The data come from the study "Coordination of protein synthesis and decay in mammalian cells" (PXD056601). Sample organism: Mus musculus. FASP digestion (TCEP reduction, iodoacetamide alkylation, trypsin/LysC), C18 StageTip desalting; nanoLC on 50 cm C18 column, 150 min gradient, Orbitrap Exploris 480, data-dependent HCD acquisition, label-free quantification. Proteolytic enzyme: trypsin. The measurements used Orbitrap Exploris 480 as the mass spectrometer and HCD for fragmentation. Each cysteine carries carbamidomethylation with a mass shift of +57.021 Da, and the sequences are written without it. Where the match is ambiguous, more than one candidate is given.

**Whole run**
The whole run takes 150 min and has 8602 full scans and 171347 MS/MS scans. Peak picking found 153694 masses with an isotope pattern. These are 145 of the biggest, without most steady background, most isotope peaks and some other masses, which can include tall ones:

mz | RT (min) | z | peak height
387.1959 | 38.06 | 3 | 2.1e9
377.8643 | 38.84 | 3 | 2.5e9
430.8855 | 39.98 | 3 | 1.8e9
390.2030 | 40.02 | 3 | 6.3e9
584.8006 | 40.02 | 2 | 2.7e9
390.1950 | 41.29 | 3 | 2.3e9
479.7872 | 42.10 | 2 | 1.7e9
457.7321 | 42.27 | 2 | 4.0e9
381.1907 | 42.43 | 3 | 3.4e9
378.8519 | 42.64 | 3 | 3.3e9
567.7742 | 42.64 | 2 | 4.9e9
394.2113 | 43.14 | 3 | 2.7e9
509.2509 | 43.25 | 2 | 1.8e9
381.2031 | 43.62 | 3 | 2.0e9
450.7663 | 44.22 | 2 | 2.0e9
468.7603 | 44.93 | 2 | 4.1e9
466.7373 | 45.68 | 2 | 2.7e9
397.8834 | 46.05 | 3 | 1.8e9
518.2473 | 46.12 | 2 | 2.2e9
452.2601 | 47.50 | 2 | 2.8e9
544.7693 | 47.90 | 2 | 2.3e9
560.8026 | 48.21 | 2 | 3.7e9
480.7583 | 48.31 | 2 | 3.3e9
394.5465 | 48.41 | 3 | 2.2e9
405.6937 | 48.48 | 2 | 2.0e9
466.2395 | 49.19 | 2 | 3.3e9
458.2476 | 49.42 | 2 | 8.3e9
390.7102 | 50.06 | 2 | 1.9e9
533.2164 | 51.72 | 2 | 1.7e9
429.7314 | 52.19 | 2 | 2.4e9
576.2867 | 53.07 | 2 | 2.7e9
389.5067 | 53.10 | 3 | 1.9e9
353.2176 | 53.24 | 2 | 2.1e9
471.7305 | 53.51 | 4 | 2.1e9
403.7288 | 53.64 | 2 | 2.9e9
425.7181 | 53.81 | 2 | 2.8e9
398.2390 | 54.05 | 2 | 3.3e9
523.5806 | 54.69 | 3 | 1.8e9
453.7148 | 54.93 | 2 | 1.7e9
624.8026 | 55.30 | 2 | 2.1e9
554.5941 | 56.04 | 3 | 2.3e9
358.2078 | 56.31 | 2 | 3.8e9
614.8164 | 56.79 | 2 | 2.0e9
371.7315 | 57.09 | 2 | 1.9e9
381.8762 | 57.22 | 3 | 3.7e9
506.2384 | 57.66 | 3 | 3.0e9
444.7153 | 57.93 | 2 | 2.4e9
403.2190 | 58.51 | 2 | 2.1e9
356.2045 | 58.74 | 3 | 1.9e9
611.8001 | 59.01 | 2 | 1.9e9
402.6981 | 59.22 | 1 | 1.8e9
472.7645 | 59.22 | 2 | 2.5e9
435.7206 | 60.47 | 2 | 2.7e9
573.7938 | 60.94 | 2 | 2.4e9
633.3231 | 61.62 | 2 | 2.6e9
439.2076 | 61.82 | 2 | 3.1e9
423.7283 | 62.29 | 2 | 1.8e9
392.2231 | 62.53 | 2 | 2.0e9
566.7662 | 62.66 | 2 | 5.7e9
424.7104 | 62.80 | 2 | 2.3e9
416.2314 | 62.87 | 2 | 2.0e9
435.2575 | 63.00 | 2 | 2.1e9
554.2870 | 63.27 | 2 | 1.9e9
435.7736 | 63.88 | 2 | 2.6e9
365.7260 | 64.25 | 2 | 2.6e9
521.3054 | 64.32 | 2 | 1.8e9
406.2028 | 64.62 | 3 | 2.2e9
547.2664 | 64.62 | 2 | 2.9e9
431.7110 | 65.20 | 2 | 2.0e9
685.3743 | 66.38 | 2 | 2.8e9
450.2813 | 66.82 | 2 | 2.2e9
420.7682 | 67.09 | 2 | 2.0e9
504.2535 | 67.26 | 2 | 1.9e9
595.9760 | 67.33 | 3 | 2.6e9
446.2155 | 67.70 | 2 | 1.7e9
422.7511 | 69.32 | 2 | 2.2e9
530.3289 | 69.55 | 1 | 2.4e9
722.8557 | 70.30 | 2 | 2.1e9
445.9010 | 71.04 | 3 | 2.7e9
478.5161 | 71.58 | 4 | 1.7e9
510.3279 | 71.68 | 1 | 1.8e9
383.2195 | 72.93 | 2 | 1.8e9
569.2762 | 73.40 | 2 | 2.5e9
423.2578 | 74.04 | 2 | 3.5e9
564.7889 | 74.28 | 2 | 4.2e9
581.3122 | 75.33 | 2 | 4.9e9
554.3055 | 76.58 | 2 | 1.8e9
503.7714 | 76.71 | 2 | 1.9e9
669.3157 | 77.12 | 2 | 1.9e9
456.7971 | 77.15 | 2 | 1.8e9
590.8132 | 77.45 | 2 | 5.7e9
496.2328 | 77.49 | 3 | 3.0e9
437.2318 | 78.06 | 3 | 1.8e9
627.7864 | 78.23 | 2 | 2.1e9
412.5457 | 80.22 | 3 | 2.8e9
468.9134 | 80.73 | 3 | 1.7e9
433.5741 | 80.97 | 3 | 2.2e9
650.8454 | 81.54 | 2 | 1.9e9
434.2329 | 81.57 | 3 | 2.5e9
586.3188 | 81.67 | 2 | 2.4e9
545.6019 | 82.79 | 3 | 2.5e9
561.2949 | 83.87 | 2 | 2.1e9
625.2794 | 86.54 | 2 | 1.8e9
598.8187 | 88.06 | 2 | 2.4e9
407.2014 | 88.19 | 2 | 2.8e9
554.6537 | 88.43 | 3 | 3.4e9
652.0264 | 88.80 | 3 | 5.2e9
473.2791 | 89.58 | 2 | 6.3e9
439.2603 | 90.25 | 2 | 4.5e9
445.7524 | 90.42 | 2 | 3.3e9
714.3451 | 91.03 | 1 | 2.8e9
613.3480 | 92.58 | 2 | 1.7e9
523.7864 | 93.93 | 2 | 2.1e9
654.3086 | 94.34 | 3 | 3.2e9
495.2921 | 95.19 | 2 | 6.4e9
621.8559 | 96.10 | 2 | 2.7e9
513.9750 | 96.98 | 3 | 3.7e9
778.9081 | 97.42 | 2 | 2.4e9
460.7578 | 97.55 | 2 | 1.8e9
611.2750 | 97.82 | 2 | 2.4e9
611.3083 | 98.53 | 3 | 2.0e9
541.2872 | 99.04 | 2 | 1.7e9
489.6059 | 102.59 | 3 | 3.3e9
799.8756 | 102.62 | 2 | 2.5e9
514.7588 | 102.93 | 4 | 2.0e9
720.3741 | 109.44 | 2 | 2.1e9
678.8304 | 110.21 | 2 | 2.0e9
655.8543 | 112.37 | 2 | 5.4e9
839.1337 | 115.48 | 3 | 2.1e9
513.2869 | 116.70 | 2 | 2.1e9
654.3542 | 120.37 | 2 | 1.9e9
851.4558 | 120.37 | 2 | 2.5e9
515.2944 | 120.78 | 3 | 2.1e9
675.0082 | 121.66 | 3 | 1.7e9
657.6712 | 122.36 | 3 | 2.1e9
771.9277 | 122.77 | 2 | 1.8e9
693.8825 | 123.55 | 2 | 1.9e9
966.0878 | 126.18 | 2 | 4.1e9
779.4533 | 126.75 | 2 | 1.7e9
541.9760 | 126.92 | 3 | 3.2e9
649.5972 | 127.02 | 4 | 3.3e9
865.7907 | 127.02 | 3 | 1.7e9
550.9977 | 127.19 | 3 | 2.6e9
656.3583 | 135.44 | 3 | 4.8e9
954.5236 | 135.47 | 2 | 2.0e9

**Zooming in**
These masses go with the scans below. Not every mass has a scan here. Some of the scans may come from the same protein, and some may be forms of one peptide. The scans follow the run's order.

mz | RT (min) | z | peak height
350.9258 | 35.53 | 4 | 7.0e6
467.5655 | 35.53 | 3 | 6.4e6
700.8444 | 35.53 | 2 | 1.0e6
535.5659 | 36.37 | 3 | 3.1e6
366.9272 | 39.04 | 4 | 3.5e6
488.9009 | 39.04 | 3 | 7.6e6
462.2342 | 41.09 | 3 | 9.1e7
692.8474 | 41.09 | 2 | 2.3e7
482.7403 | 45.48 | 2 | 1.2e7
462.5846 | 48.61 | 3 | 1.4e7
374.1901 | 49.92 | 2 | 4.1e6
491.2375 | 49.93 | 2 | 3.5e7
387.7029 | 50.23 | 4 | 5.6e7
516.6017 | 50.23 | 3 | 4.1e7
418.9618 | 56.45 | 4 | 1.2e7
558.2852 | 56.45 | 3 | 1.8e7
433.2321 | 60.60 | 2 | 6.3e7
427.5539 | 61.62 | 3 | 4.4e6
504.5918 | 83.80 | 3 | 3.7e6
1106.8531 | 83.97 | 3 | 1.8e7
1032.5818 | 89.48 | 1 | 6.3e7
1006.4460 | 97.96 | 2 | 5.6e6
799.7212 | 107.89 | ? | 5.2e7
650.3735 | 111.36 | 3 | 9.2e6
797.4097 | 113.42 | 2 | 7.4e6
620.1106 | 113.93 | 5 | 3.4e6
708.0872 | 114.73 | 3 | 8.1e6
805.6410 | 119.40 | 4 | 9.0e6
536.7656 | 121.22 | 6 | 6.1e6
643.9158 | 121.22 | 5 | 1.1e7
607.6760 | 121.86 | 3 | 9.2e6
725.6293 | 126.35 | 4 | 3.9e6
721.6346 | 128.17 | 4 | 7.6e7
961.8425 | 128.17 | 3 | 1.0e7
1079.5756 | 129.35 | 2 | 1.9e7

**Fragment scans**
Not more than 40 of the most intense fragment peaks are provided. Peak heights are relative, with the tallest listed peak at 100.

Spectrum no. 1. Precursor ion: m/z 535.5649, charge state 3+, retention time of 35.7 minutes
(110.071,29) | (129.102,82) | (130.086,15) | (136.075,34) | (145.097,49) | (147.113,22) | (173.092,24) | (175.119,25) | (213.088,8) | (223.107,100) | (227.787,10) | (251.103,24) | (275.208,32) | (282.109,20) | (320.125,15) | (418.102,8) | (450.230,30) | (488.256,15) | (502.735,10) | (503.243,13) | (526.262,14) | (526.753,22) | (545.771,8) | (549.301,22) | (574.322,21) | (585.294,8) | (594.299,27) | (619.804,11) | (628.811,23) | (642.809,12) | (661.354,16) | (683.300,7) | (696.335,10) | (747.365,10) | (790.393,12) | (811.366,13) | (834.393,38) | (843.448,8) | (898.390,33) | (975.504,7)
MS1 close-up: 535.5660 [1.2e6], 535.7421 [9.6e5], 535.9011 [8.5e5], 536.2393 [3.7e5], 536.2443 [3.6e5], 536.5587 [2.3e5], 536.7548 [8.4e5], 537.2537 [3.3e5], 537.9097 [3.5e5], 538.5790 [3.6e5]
Putative peptide: unknown
A peptide near this m/z would explain some peaks: TASDM[Oxidation]VSTSR [z=2] - 173.09: b2; 175.12: y1; 450.23: y4; 549.30: y5; 696.34: y6; 811.37: y7; 898.39: y8

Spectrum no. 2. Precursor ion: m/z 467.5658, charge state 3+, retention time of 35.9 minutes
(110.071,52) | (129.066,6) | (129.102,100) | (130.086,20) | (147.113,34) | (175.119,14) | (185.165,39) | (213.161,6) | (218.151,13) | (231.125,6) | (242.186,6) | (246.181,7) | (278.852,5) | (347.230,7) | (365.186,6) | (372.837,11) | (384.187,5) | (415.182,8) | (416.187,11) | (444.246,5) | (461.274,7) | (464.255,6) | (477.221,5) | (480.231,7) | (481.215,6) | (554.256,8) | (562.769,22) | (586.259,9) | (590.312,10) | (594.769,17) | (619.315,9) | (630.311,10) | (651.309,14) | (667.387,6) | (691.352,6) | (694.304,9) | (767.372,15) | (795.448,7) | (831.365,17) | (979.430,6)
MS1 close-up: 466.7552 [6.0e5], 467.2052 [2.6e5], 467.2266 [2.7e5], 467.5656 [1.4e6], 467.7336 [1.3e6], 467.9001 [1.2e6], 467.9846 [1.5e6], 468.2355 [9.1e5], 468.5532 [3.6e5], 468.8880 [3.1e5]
Putative peptide: VINDKHDDVM[Oxidation]AK
Confidence: 99%
Matched peaks: 110.07: immonium H; 129.10: y1-H2O; 130.09: y1-NH3; 147.11: y1; 185.17: a2; 213.16: b2; 218.15: y2; 365.19: y3; 384.19: y7-CH4SO 2+; 416.19: y7 2+; 464.26: y4; 480.23: y8 2+; 562.77: y10-CH4SO 2+; 586.26: y10-NH3 2+; 594.77: y10 2+; 619.32: y11-CH4SO 2+; 630.31: y6-CH4SO; 651.31: y11 2+; 694.30: y6; 767.37: y7-CH4SO; 831.37: y7

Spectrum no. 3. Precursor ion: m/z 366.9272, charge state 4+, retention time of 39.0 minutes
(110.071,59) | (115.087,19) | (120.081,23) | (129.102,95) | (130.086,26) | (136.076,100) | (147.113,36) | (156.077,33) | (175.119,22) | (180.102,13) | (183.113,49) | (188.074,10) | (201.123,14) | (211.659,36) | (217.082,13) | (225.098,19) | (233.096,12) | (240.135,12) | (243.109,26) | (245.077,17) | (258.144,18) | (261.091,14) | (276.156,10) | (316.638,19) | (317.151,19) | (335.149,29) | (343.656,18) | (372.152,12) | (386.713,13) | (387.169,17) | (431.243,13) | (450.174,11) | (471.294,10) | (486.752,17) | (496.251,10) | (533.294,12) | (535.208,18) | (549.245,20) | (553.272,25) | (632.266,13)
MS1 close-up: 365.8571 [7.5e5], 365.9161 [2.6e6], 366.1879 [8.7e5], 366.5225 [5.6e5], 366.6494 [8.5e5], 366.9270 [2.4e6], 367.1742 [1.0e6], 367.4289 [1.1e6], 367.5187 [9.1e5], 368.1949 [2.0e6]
Putative peptide: MEVDEAEKKEEK
Confidence: 99%
Matched peaks: 129.10: y1-H2O; 130.09: y1-NH3; 147.11: y1; 233.10: a2; 258.14: y2-H2O; 261.09: b2; 276.16: y2; 386.71: y6-H2O 2+; 431.24: y7 2+; 486.75: y8-H2O 2+; 533.29: y4; 553.27: y9 2+

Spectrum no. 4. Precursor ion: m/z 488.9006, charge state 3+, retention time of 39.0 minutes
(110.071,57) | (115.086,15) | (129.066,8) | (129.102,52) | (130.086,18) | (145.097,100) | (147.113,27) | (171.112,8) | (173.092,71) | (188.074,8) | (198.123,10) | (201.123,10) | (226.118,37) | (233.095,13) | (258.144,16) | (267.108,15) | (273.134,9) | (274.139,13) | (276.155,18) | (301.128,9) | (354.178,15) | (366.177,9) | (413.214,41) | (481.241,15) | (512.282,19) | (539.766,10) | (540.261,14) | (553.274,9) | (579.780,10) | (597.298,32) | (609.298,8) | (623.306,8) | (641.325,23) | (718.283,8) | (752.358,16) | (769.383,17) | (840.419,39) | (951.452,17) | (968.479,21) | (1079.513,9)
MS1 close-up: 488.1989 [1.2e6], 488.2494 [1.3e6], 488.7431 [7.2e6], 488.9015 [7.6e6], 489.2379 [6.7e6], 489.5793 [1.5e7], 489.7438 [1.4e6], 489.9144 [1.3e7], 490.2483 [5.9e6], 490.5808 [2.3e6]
Same neutral mass as scan 3, in a different charge state and at about the same time. Recurring here: that scan's y1, y2 and y9 2+.
Putative peptide: MEVDEAEKKEEK
Confidence: 90%
Matched peaks: 129.10: y1-H2O; 130.09: y1-NH3; 147.11: y1; 233.10: a2; 258.14: y2-H2O; 276.16: y2; 553.27: y9 2+
Probably mixed in: TATPQQAQEVHEK [z=3] - 173.09: b2; 274.14: b3; 413.21: y3; 512.28: y4; 641.33: y5; 769.38: y6; 840.42: y7; 968.48: y8

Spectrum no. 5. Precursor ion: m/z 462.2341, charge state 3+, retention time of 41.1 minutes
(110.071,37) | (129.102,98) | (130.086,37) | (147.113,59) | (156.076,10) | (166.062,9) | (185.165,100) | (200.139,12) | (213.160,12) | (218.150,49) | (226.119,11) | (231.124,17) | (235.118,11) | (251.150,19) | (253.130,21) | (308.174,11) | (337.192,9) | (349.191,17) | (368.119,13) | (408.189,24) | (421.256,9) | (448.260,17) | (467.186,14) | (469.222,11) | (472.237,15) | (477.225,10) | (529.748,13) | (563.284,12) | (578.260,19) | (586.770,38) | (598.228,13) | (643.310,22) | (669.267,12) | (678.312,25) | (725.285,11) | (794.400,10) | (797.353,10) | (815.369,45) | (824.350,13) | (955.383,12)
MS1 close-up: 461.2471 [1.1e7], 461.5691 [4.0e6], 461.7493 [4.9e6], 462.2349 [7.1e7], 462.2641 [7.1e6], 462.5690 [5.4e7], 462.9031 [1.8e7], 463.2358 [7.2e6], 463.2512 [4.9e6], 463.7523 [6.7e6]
Relative to scan 2, this peptide measures about 16.00 Da lighter. The peaks in common include scan 2's b2, y1 and y2. Shifted by that mass, divided by the ion's charge: that scan's y3 to 349.19, y4 to 448.26, y6 to 678.31, y7 to 815.37, y7 2+ to 408.19.
Putative peptide: VINDKHDDVMAK
Confidence: 99%
Matched peaks: 110.07: immonium H; 129.10: y1-H2O; 130.09: y1-NH3; 147.11: y1; 185.17: a2; 200.14: y2-H2O; 213.16: b2; 218.15: y2; 349.19: y3; 368.12: internal HDD; 408.19: y7 2+; 448.26: y4; 467.19: internal HDDV; 469.22: b8 2+; 472.24: y8 2+; 529.75: y9 2+; 563.28: y5; 578.26: y10-NH3 2+; 586.77: y10 2+; 643.31: y11 2+; 678.31: y6; 797.35: y7-H2O; 815.37: y7

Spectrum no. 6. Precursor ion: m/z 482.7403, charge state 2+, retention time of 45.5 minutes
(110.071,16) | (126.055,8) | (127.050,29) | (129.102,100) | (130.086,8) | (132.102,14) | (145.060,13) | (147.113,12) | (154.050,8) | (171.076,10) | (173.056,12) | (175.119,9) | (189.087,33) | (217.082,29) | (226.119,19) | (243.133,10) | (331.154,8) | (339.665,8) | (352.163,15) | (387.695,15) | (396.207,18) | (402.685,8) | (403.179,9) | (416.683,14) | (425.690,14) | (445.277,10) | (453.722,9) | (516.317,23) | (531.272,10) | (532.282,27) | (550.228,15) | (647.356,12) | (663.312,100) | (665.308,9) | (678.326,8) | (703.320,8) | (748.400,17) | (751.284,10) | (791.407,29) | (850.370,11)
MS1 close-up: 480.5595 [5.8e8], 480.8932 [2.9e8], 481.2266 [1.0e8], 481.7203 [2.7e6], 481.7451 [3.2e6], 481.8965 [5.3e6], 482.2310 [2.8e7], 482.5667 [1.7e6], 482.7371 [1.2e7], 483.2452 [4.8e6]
Putative peptide: SETMAGAAVK
Confidence: 99%
Matched peaks: 129.10: y1-H2O; 130.09: y1-NH3; 147.11: y1; 189.09: a2; 217.08: b2; 445.28: y5; 516.32: y6; 647.36: y7; 748.40: y8

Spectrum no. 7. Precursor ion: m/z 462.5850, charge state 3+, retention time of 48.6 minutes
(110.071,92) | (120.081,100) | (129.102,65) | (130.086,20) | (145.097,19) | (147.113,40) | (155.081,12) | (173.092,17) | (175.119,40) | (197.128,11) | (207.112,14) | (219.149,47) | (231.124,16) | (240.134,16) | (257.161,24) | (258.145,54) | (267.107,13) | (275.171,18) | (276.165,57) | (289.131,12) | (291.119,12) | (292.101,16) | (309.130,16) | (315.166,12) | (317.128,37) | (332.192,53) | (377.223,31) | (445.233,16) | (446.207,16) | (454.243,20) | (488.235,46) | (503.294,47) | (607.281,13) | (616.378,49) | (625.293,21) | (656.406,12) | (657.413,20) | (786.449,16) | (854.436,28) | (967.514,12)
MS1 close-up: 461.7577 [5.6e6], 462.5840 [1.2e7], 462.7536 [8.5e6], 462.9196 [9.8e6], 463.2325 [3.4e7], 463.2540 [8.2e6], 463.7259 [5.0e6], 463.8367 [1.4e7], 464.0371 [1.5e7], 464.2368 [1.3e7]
Putative peptide: VFTAITKHPDEK
Confidence: 90%
Matched peaks: 110.07: immonium H; 120.08: immonium F; 129.10: y1-H2O; 130.09: y1-NH3; 145.10: internal TA-CO; 147.11: y1; 155.08: internal TA-H2O; 173.09: internal TA; 219.15: a2; 258.15: y2-H2O; 488.24: y4; 607.28: y5-H2O; 625.29: y5; 854.44: y7; 967.51: y8

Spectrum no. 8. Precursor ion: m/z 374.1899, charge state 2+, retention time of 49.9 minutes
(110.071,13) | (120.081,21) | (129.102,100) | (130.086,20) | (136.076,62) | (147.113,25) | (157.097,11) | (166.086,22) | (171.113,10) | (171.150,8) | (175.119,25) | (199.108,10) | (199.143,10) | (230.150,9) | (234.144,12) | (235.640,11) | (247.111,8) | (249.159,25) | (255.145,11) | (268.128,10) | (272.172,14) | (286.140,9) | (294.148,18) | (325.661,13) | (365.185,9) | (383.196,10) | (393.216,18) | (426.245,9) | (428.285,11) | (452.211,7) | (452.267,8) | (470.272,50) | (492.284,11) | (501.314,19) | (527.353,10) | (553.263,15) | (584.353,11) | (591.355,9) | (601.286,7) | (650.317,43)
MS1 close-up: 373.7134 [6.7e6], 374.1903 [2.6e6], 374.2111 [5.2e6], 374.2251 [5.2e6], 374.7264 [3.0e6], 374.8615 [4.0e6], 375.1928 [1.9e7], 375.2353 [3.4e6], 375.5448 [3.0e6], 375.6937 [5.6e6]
Putative peptide: PPTSMSK
Confidence: 99%
Matched peaks: 129.10: y1-H2O; 130.09: y1-NH3; 147.11: y1; 234.14: y2; 268.13: y5-H2O 2+; 286.14: internal PTS; 325.66: y6 2+; 365.19: y3; 383.20: b4; 452.21: y4; 553.26: y5; 650.32: y6

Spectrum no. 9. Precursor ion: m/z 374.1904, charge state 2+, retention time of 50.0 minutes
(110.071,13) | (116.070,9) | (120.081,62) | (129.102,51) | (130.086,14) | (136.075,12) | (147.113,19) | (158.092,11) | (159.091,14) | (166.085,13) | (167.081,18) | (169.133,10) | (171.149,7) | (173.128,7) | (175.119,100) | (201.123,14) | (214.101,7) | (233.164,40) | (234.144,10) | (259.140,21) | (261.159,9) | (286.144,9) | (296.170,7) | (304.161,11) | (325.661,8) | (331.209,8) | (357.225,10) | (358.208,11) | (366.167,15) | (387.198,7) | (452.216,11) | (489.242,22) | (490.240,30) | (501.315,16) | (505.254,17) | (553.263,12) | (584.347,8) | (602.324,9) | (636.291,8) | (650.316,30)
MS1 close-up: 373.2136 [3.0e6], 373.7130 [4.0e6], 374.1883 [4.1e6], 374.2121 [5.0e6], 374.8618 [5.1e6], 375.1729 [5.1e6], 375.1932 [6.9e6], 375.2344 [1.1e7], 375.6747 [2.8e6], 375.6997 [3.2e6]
Same precursor as scan 8 and at about the same time. Shared peaks include scan 8's y1, y2, y4, y5, y6 and y6 2+.
Putative peptide: PPTSMSK
Confidence: 90%
Matched peaks: 129.10: y1-H2O; 130.09: y1-NH3; 147.11: y1; 234.14: y2; 325.66: y6 2+; 452.22: y4; 553.26: y5; 650.32: y6

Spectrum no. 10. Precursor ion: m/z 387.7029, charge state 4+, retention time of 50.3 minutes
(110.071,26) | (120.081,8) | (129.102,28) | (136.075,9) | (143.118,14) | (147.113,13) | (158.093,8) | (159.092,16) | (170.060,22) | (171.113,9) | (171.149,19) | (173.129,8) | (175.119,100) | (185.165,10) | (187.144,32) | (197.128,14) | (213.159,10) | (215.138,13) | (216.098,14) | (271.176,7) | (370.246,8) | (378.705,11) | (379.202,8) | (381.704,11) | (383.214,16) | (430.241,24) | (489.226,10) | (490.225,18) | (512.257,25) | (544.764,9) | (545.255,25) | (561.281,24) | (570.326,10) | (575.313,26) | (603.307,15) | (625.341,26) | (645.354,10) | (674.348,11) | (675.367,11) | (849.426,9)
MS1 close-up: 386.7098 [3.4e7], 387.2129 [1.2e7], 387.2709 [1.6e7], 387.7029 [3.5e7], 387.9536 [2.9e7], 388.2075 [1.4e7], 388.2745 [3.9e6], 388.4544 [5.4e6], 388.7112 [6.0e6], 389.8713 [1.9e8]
Putative peptide: LSQLQESHLEAHR
Confidence: 99%
Matched peaks: 110.07: immonium H; 158.09: y1-NH3; 173.13: a2; 175.12: y1; 216.10: internal SQ; 381.70: y6 2+; 383.21: y3; 512.26: y4; 544.76: y9-H2O 2+; 545.26: y9-NH3 2+; 570.33: b5; 625.34: y5; 674.35: y11 2+; 849.43: y7

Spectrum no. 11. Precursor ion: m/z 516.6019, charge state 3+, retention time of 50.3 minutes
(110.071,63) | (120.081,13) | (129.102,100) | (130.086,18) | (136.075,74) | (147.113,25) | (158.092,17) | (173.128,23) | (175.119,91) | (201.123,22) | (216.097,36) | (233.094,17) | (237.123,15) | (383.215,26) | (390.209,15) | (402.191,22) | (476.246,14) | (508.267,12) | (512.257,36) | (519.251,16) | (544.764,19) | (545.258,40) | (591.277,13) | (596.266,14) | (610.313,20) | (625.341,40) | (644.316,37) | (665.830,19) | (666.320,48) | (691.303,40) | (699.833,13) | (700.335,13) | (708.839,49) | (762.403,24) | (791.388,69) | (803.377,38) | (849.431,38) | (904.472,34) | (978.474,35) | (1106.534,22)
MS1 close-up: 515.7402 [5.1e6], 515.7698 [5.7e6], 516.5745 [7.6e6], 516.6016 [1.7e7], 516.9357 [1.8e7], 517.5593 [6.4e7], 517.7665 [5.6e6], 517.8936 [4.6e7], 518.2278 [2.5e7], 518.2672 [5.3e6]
The same neutral mass as scan 10, in a different charge state and at about the same time. Recurring here: that scan's y1, y3, y4, y5 and y7.
Putative peptide: LSQLQESHLEAHR
Confidence: 99%
Matched peaks: 110.07: immonium H; 158.09: y1-NH3; 173.13: a2; 175.12: y1; 201.12: b2; 216.10: internal SQ; 383.22: y3; 512.26: y4; 544.76: y9-H2O 2+; 545.26: y9-NH3 2+; 610.31: y10 2+; 625.34: y5; 665.83: y11-NH3 2+; 762.40: y6; 849.43: y7; 978.47: y8; 1106.53: y9
Probably mixed in: GSNTCEVHFENTR [z=3] - 390.21: y3; 519.25: y4; 666.32: y5; 803.38: y6

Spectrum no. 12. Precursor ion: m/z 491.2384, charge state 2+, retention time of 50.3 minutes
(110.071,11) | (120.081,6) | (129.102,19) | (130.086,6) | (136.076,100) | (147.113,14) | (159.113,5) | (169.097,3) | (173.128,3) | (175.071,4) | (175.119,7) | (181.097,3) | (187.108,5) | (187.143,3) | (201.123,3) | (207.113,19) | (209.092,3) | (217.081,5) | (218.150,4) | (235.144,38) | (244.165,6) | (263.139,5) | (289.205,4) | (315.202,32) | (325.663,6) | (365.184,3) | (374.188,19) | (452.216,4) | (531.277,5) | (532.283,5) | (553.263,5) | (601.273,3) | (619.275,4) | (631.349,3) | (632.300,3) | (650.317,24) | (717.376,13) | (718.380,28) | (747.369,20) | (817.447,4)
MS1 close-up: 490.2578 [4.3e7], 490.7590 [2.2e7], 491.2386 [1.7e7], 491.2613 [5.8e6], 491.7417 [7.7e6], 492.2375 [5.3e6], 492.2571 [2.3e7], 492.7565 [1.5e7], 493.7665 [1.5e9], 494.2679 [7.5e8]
Compared with scan 9, the neutral mass is about 234.10 Da heavier. Recurring here: that scan's y1, y4, y5, y6 and y6 2+.
Putative peptide: AYPPTSMSK
Confidence: 99%
Matched peaks: 129.10: y1-H2O; 130.09: y1-NH3; 136.08: immonium Y; 147.11: y1; 207.11: a2; 325.66: y6 2+; 365.18: y3; 374.19: y7 2+; 452.22: y4; 553.26: y5; 632.30: y6-H2O; 650.32: y6; 747.37: y7

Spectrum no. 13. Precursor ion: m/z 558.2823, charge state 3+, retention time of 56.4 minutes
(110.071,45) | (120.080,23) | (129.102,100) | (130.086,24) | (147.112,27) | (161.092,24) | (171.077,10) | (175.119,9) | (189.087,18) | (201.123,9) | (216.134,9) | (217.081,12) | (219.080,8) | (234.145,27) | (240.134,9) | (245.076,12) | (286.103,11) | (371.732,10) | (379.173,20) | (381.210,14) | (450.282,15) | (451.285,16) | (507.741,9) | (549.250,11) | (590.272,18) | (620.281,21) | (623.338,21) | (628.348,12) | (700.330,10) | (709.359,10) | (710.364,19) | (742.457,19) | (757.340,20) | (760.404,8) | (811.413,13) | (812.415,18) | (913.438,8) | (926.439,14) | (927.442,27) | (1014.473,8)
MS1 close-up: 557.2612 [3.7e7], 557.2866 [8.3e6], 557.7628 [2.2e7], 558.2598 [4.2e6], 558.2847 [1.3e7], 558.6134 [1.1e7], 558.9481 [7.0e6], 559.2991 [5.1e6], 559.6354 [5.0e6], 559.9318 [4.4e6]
Putative peptide: KQQGLDENHELFSK
Confidence: 90%
Matched peaks: 110.07: immonium H; 120.08: b2-H2O 2+; 129.10: y1-H2O; 130.09: y1-NH3; 147.11: y1; 216.13: y2-H2O; 234.15: y2; 240.13: b2-NH3; 381.21: y3; 590.27: b10 2+; 623.34: y5; 700.33: y12-NH3 2+; 760.40: y6; 913.44: b8

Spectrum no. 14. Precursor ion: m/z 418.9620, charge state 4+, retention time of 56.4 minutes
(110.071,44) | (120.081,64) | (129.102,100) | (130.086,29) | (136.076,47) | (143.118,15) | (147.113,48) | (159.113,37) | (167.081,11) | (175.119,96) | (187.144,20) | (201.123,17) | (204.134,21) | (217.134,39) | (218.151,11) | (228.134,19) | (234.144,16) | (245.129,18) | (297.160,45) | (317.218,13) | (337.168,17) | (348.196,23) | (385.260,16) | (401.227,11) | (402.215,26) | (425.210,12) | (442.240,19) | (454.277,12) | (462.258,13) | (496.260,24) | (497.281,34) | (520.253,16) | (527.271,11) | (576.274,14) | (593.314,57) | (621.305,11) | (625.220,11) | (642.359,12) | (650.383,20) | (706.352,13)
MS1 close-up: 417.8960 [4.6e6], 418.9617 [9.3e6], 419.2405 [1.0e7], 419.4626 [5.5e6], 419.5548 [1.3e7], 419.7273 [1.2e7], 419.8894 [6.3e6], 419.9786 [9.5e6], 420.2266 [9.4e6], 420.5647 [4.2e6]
Putative peptide: KQQGLDENHELFSK
Confidence: 60%
Matched peaks: 110.07: immonium H; 120.08: b2-H2O 2+; 129.10: y1-H2O; 130.09: y1-NH3; 147.11: y1; 234.14: y2; 425.21: b4-NH3; 442.24: b4

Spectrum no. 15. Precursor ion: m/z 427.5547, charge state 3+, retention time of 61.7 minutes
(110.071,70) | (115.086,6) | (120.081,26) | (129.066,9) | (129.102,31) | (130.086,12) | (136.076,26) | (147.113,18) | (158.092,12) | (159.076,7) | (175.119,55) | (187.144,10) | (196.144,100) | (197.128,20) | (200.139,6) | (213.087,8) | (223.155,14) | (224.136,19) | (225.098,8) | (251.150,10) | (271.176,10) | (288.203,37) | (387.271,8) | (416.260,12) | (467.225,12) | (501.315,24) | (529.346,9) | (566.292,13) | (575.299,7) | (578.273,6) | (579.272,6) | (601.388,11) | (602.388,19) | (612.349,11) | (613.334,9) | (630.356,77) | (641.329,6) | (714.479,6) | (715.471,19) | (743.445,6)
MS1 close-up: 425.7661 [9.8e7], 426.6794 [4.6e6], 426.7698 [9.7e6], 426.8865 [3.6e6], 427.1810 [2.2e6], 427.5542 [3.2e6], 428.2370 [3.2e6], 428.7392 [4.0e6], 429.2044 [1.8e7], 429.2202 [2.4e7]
Putative peptide: EKYSLEQDIR
Confidence: 40%
Matched peaks: 136.08: immonium Y; 158.09: y1-NH3; 175.12: y1; 271.18: y2-NH3; 288.20: y2

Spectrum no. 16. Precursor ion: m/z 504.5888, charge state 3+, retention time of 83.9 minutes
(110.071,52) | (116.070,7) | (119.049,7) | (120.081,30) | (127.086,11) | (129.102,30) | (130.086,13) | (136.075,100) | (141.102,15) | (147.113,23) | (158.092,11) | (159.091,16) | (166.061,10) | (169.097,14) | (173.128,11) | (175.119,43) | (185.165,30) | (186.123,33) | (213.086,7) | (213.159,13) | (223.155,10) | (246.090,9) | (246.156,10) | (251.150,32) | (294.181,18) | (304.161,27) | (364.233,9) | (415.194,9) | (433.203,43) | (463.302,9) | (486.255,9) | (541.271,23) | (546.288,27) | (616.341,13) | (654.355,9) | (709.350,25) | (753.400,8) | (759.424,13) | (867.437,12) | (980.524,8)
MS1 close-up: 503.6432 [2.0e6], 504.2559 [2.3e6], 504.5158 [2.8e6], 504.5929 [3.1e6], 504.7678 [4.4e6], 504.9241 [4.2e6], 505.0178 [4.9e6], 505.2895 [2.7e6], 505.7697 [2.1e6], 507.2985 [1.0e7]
Putative peptide: no reliable match

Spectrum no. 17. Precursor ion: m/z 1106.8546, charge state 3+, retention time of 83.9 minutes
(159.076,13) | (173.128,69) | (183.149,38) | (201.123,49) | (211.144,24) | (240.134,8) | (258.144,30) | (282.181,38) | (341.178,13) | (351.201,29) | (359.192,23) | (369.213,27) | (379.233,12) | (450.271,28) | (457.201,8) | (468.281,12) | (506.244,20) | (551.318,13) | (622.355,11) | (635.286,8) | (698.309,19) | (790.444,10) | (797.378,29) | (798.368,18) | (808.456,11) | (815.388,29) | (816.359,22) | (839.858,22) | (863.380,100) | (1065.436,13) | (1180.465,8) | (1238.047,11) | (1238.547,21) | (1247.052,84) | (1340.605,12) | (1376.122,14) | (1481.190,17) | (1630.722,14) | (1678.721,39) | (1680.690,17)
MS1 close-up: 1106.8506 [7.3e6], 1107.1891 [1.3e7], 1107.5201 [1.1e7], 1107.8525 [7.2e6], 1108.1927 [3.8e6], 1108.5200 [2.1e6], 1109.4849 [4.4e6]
Putative peptide: TVGTPIASVPGSTNTGTVPGSEKDSDPMETEEK
Confidence: 90%
Matched peaks: 159.08: internal GT; 173.13: a2; 183.15: internal PI-CO; 201.12: b2; 211.14: internal PI; 240.13: b3-H2O; 258.14: b3; 282.18: internal PIA; 341.18: b4-H2O; 359.19: b4; 369.21: internal GTPI; 457.20: internal PGSTN; 468.28: internal PIASV; 506.24: y4; 551.32: b6-H2O; 622.36: b7-H2O; 635.29: y5; 808.46: b9-H2O; 839.86: y15 2+; 863.38: y7; 1065.44: y9; 1180.47: y10; 1238.05: y24-H2O 2+; 1238.55: y24-H2O 2+ isotope; 1247.05: y24 2+; 1678.72: y15

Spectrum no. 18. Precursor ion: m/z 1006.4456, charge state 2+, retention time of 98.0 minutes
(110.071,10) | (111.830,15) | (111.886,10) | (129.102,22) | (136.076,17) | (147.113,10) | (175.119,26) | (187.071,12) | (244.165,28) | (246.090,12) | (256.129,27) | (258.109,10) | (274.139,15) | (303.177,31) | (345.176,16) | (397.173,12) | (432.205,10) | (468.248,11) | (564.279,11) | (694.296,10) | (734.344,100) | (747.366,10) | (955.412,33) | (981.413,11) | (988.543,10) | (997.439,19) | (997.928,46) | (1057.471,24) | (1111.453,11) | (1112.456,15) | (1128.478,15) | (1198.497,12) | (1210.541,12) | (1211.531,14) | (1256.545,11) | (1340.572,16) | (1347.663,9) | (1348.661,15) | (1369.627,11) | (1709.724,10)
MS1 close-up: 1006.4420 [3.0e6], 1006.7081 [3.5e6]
Putative peptide: NMSPDLRQDFNMMEQR
Confidence: 90%
Matched peaks: 175.12: y1; 246.09: b2; 258.11: internal EQ; 303.18: y2; 694.30: y5; 734.34: y11 2+; 955.41: y7; 997.44: prec-H2O 2+; 997.93: prec-NH3 2+; 1057.47: b9; 1198.50: y9

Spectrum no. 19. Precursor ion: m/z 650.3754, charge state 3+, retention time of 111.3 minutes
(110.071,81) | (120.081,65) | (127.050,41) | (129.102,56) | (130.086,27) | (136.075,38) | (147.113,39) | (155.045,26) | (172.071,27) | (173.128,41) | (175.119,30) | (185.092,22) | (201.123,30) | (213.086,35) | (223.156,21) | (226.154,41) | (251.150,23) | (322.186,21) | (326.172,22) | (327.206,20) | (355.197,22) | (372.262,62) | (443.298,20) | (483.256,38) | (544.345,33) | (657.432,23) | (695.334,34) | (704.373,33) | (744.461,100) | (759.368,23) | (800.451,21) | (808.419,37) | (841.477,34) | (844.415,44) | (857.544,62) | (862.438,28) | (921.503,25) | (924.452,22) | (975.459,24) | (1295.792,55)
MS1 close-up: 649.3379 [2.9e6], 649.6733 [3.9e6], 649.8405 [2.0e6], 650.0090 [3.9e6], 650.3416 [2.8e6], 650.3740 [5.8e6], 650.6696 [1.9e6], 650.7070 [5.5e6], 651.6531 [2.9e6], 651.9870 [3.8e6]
Putative peptide: GNPSGIQPDLLISLTAPKK
Confidence: 99%
Matched peaks: 129.10: y1-H2O; 130.09: y1-NH3; 147.11: y1; 155.05: b2-NH3; 172.07: b2; 326.17: internal PDL; 355.20: internal PSGI; 372.26: y3; 443.30: y4; 483.26: internal PSGIQ; 544.35: y5; 657.43: y6; 744.46: y7; 857.54: y8; 1295.79: y12

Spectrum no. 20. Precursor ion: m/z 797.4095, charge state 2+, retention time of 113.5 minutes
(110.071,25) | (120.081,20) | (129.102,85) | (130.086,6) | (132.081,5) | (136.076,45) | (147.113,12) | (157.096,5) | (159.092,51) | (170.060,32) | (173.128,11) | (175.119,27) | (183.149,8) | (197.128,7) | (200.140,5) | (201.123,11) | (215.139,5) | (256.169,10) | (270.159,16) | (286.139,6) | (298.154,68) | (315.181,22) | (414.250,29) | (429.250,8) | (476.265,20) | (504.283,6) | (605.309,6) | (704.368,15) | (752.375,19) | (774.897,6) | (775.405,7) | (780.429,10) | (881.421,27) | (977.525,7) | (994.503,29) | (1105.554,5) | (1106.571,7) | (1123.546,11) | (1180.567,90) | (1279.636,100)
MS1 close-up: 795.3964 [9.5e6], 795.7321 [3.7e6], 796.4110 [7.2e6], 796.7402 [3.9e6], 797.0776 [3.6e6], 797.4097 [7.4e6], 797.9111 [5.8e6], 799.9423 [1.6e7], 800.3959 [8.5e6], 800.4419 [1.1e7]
Putative peptide: WKVGEIEFEGLMR
Confidence: 99%
Matched peaks: 120.08: immonium F; 129.10: internal VG-CO; 157.10: internal VG; 159.09: immonium W; 175.12: y1; 286.14: internal VGE; 298.15: b2-NH3; 315.18: b2; 414.25: b3; 476.27: y4; 605.31: y5; 704.37: y12 2+; 752.38: y6; 881.42: y7; 994.50: y8; 1123.55: y9; 1180.57: y10; 1279.64: y11

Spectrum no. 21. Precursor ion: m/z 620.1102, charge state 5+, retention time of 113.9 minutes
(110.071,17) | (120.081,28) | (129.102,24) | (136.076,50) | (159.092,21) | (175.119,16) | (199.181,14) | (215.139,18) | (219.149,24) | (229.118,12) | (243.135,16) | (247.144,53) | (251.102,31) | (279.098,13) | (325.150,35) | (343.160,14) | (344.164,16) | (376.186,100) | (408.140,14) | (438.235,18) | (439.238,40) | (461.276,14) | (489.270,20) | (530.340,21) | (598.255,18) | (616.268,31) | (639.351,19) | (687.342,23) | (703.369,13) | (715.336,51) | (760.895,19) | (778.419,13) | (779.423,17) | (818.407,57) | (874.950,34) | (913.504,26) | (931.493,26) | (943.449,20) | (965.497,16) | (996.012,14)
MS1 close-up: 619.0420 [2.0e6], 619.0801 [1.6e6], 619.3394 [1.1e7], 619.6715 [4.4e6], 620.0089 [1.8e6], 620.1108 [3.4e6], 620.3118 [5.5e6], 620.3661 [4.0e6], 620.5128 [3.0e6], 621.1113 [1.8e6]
Putative peptide: no reliable match

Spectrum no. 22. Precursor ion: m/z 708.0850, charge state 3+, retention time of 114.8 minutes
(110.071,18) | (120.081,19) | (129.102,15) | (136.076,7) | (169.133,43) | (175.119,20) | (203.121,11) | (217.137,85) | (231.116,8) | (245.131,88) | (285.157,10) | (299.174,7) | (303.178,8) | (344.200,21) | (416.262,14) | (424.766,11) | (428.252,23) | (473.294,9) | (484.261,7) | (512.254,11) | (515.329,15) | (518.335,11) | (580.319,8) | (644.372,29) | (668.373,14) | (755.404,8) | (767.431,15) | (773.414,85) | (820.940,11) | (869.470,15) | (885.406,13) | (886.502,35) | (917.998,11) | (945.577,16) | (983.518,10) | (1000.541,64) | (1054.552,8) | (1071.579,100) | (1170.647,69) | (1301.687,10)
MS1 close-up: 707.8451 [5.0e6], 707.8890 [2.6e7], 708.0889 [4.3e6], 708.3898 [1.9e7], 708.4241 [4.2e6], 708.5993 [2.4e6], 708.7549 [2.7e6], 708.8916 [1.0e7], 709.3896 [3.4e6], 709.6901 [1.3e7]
Putative peptide: ALEKEPVPSILPPPLIPPSK
Confidence: 90%
Matched peaks: 129.10: y1-H2O; 424.77: y8 2+; 428.25: y4; 473.29: y9 2+; 767.43: b7; 945.58: y9

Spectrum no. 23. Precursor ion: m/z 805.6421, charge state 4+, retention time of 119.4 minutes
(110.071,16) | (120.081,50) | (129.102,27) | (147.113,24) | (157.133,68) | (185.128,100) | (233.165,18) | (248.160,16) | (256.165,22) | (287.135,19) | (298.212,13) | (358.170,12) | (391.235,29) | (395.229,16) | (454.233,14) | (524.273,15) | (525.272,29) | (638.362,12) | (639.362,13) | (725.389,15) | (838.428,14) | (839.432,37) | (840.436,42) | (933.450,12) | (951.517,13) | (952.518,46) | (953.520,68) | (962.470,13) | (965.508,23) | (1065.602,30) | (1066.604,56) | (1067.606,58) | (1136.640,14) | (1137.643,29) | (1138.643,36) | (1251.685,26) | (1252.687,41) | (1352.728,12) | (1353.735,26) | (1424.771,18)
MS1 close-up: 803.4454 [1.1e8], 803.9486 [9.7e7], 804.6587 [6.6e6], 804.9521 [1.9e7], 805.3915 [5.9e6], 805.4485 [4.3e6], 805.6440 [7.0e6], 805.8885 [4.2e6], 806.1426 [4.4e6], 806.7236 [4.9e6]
Putative peptide: ALLFSNNSQELHPDPFQAEDPFKSDPFK selected as M+1
Confidence: 55%
Matched peaks: 110.07: immonium H; 120.08: immonium F; 129.10: y1-H2O; 147.11: y1; 157.13: a2; 185.13: b2; 298.21: b3; 391.24: y3; 965.51: y8

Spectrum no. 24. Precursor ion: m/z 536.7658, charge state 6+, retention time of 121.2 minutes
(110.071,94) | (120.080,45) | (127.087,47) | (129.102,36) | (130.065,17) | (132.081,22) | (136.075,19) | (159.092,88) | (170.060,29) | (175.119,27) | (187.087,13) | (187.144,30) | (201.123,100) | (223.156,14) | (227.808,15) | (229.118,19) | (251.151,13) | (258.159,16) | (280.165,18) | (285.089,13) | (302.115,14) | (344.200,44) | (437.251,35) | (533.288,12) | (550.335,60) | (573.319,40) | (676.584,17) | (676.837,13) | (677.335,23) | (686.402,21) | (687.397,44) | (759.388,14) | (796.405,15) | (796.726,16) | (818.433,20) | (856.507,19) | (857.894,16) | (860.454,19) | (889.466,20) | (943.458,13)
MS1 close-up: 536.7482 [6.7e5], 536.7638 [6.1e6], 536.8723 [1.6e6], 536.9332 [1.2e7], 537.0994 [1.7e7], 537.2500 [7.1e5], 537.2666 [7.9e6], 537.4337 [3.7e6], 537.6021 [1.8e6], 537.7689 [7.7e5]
Putative peptide: VWDLSDIDKDGHLDRDEFAVAMHLVYR
Confidence: 90%
Matched peaks: 110.07: immonium H; 120.08: immonium F; 136.08: immonium Y; 159.09: immonium W; 175.12: y1; 201.12: internal LS; 223.16: internal HL-CO; 229.12: internal DL; 251.15: internal HL; 258.16: a2; 302.12: internal WD; 344.20: y5 2+; 437.25: y3; 550.34: y4; 687.40: y5; 818.43: y6; 889.47: y7

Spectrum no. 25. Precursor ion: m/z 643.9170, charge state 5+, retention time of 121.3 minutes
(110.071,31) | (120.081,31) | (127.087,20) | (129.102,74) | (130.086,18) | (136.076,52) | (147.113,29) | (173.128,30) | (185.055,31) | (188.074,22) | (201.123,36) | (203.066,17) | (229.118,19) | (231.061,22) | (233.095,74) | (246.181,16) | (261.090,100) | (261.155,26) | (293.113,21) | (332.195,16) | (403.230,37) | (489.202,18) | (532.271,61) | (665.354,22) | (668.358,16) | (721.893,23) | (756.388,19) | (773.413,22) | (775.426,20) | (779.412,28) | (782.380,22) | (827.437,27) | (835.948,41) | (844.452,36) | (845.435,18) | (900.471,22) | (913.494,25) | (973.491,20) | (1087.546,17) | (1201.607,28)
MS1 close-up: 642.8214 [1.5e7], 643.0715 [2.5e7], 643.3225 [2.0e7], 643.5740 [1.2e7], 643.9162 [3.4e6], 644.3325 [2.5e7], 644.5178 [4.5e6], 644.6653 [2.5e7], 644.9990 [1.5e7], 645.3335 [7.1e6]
Putative peptide: VWDLSDIDKDGHLDRDEFAVAMHLVYR
Confidence: 60%
Matched peaks: 110.07: immonium H; 120.08: immonium F; 136.08: immonium Y; 668.36: y11 2+
Probably mixed in: MEIDLKDLEAQIEAANK [z=3] - 147.11: y1; 261.09: b2; 261.16: y2; 332.20: y3; 403.23: y4; 489.20: b4; 532.27: y5; 773.41: y7; 844.45: y8; 973.49: y9; 1201.61: y11

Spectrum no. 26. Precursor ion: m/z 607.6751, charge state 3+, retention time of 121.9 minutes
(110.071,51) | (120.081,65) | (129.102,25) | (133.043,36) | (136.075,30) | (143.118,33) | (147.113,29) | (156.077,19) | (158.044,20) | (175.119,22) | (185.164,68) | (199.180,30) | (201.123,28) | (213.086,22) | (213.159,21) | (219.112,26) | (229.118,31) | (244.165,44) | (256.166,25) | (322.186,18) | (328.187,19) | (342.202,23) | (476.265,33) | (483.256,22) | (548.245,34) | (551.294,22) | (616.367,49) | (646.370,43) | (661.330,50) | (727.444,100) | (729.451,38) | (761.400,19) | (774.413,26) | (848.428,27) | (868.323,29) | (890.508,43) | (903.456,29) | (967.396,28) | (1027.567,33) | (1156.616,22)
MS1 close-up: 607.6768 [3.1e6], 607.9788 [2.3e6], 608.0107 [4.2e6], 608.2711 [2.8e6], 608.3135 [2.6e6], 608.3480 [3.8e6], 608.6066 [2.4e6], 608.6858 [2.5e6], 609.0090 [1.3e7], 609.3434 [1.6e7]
Against scan 19, the neutral mass is about 128.10 Da lighter. Shared peaks include scan 19's y1. Moved by the same mass: scan 19's y3 to 244.17 (y2 here), y7 to 616.37 (y6 here), y8 to 729.45 (y7 here).
Putative peptide: GNPSGIQPDLLISLTAPK
Confidence: 60%
Matched peaks: 129.10: y1-H2O; 147.11: y1; 244.17: y2; 256.17: y5-H2O 2+; 616.37: y6; 729.45: y7
Probably mixed in: RFDEILEASDGIMVAR [z=3] - 175.12: y1; 476.27: y4; 548.25: b4; 646.37: y6; 661.33: b5; 761.40: y7; 774.41: b6; 848.43: y8; 903.46: b7

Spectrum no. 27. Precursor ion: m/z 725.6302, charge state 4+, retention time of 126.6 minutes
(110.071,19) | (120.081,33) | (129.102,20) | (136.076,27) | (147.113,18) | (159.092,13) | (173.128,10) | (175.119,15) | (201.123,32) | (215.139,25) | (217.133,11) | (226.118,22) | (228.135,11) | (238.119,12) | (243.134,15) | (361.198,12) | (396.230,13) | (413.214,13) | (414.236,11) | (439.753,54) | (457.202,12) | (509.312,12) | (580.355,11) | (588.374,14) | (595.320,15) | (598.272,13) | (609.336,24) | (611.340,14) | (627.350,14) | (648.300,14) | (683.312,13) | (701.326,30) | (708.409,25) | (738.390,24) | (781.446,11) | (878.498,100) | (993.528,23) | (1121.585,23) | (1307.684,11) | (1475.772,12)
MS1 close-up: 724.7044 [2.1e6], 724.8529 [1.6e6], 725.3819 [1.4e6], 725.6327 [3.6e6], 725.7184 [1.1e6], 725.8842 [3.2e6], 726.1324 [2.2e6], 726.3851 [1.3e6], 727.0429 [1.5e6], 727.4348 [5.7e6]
Putative peptide: M[Oxidation]ITSAAGIISLLDEEEPQLKEFALHK
Confidence: 50%
Other possibilities: QDRDLSRITLDAQDVLAHLVQM[Oxidation]AFK, 5%
The fragments do not clearly separate these candidates.
Matched peaks (top candidate): 110.07: immonium H; 120.08: immonium F; 129.10: y1-H2O; 147.11: y1; 648.30: b7

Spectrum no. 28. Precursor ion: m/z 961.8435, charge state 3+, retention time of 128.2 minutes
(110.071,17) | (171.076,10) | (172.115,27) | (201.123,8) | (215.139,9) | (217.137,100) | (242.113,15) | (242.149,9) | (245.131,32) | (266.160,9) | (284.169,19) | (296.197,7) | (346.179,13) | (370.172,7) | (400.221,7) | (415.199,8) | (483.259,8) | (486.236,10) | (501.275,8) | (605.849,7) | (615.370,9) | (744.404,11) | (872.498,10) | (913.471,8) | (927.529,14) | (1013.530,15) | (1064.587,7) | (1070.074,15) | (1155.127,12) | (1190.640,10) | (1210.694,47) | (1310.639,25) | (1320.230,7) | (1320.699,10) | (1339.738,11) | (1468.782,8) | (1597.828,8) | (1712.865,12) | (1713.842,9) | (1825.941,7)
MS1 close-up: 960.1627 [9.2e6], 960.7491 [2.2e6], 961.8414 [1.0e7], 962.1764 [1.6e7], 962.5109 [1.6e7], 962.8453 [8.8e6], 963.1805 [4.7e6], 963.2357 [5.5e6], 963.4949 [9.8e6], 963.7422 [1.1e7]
Putative peptide: MITSAAGIISLLDEEEPQLKEFALHK
Confidence: 99%
Matched peaks: 110.07: immonium H; 201.12: internal IS; 215.14: internal IT; 217.14: a2; 242.15: internal QL; 245.13: b2; 266.16: y2-H2O; 284.17: y2; 346.18: b3; 415.20: b4-H2O; 486.24: b5-H2O; 605.85: y10 2+; 615.37: y5; 744.40: y6; 872.50: y7; 913.47: y15 2+; 1013.53: y17 2+; 1070.07: y18 2+; 1155.13: y20 2+; 1190.64: y21 2+; 1210.69: y10; 1339.74: y11; 1468.78: y12; 1597.83: y13; 1712.87: y14; 1825.94: y15

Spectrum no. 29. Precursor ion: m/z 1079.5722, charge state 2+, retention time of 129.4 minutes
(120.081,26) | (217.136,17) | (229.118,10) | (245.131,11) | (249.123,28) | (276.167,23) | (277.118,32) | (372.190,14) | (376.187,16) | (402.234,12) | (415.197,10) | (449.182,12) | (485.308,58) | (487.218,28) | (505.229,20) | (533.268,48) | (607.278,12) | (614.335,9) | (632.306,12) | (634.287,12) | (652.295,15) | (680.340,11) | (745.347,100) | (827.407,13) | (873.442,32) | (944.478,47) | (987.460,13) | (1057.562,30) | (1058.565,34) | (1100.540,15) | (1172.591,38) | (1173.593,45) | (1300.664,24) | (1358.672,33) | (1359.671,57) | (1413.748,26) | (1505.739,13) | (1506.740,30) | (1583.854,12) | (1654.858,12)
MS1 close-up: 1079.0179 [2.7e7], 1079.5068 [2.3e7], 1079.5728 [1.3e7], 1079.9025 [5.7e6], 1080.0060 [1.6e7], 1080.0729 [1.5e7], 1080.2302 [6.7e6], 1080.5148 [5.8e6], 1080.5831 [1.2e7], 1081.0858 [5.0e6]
Compared with scan 28, this peptide measures about 725.38 Da lighter. The peaks in common include that scan's b2. Shifted by that mass: that scan's y10 to 485.31 (y4 here), y15 to 1100.54 (y9 here).
Putative peptide: MITSAAGIISLLDEEEPQLK
Confidence: 90%
Matched peaks: 217.14: a2; 245.13: b2; 415.20: b4-H2O; 485.31: y4; 632.31: b7; 987.46: y8; 1100.54: y9; 1300.66: y11; 1413.75: y12; 1583.85: y14; 1654.86: y15
Probably mixed in: EFLDFFWDIAKPDQETR [z=2] - 276.17: y2; 277.12: b2; 505.23: b4; 533.27: y4; 652.30: b5; 745.35: y6; 873.44: y7; 944.48: y8; 1057.56: y9; 1172.59: y10; 1358.67: y11; 1505.74: y12

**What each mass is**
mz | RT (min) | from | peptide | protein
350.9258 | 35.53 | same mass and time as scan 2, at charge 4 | VINDKHDDVM[Oxidation]AK | Psmd1
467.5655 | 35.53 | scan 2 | VINDKHDDVM[Oxidation]AK | Psmd1
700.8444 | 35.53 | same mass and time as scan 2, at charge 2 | VINDKHDDVM[Oxidation]AK | Psmd1
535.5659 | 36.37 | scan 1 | unknown | -
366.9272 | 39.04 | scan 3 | MEVDEAEKKEEK | Psmd1
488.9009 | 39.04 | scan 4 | MEVDEAEKKEEK | Psmd1
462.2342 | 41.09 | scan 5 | VINDKHDDVMAK | Psmd1
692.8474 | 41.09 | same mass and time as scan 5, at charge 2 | VINDKHDDVMAK | Psmd1
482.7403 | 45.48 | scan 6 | SETMAGAAVK | Naxe
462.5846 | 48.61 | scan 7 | VFTAITKHPDEK | Cers6
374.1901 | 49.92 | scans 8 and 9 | PPTSMSK | Naxe
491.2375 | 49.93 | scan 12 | AYPPTSMSK | Naxe
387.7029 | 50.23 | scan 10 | LSQLQESHLEAHR | Eps15l1
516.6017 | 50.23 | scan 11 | LSQLQESHLEAHR | Eps15l1
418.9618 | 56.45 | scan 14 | KQQGLDENHELFSK (uncertain) | a variant or close relative of Add3, if the peptide is right
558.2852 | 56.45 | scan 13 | KQQGLDENHELFSK | a variant or close relative of Add3
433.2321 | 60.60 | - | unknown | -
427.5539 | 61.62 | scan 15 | EKYSLEQDIR (only a guess) | Eps15l1, if the peptide is right
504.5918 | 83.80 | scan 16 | unknown | -
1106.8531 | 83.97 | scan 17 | TVGTPIASVPGSTNTGTVPGSEKDSDPMETEEK | Psmd1
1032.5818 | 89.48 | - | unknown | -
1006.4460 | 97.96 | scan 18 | NMSPDLRQDFNMMEQR | Add3
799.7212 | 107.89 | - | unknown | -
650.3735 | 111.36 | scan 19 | GNPSGIQPDLLISLTAPKK | Naxe
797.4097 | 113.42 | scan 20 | WKVGEIEFEGLMR | Add3
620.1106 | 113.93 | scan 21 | unknown | -
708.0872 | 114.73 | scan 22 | ALEKEPVPSILPPPLIPPSK | Eps15l1
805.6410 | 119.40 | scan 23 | ALLFSNNSQELHPDPFQAEDPFKSDPFK selected as M+1 (uncertain) | Eps15l1, if the peptide is right
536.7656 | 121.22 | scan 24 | VWDLSDIDKDGHLDRDEFAVAMHLVYR | Eps15l1
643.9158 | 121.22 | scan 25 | VWDLSDIDKDGHLDRDEFAVAMHLVYR (uncertain) | Eps15l1, if the peptide is right
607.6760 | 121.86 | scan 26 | GNPSGIQPDLLISLTAPK (uncertain) | Naxe, if the peptide is right
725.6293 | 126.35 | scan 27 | M[Oxidation]ITSAAGIISLLDEEEPQLKEFALHK (uncertain) | Psmd1, if the peptide is right
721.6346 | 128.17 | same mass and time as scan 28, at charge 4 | MITSAAGIISLLDEEEPQLKEFALHK | Psmd1
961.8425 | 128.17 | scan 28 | MITSAAGIISLLDEEEPQLKEFALHK | Psmd1
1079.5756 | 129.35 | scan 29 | MITSAAGIISLLDEEEPQLK | Psmd1

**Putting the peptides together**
- Scans 2, 3, 4, 5, 17, 28 and 29: 5 peptides of 26S proteasome non-ATPase regulatory subunit 1 (Psmd1, Q3TXS7). These scans cover residues 1-26, 270-302, 716-727 and 854-865 of its 953 residues. Scan 27 may belong here too.
- Scans 6, 8, 9, 12 and 19: 4 peptides of NAD(P)H-hydrate epimerase (Naxe, Q8K4Z3). These scans cover residues 43-52, 92-100 and 222-240 of its 282 residues. Scan 26 may belong here too.
- Scans 10, 11, 22 and 24: 3 peptides of Epidermal growth factor receptor substrate 15-like 1 (Eps15l1, Q60902). These scans cover residues 167-213 and 545-557 of its 907 residues. Scans 15, 23 and 25 may belong here too.
- Scans 13, 18 and 20: 3 peptides of Gamma-adducin (Add3, Q9QYB5) or of its close relatives. Scan 14 may belong here too.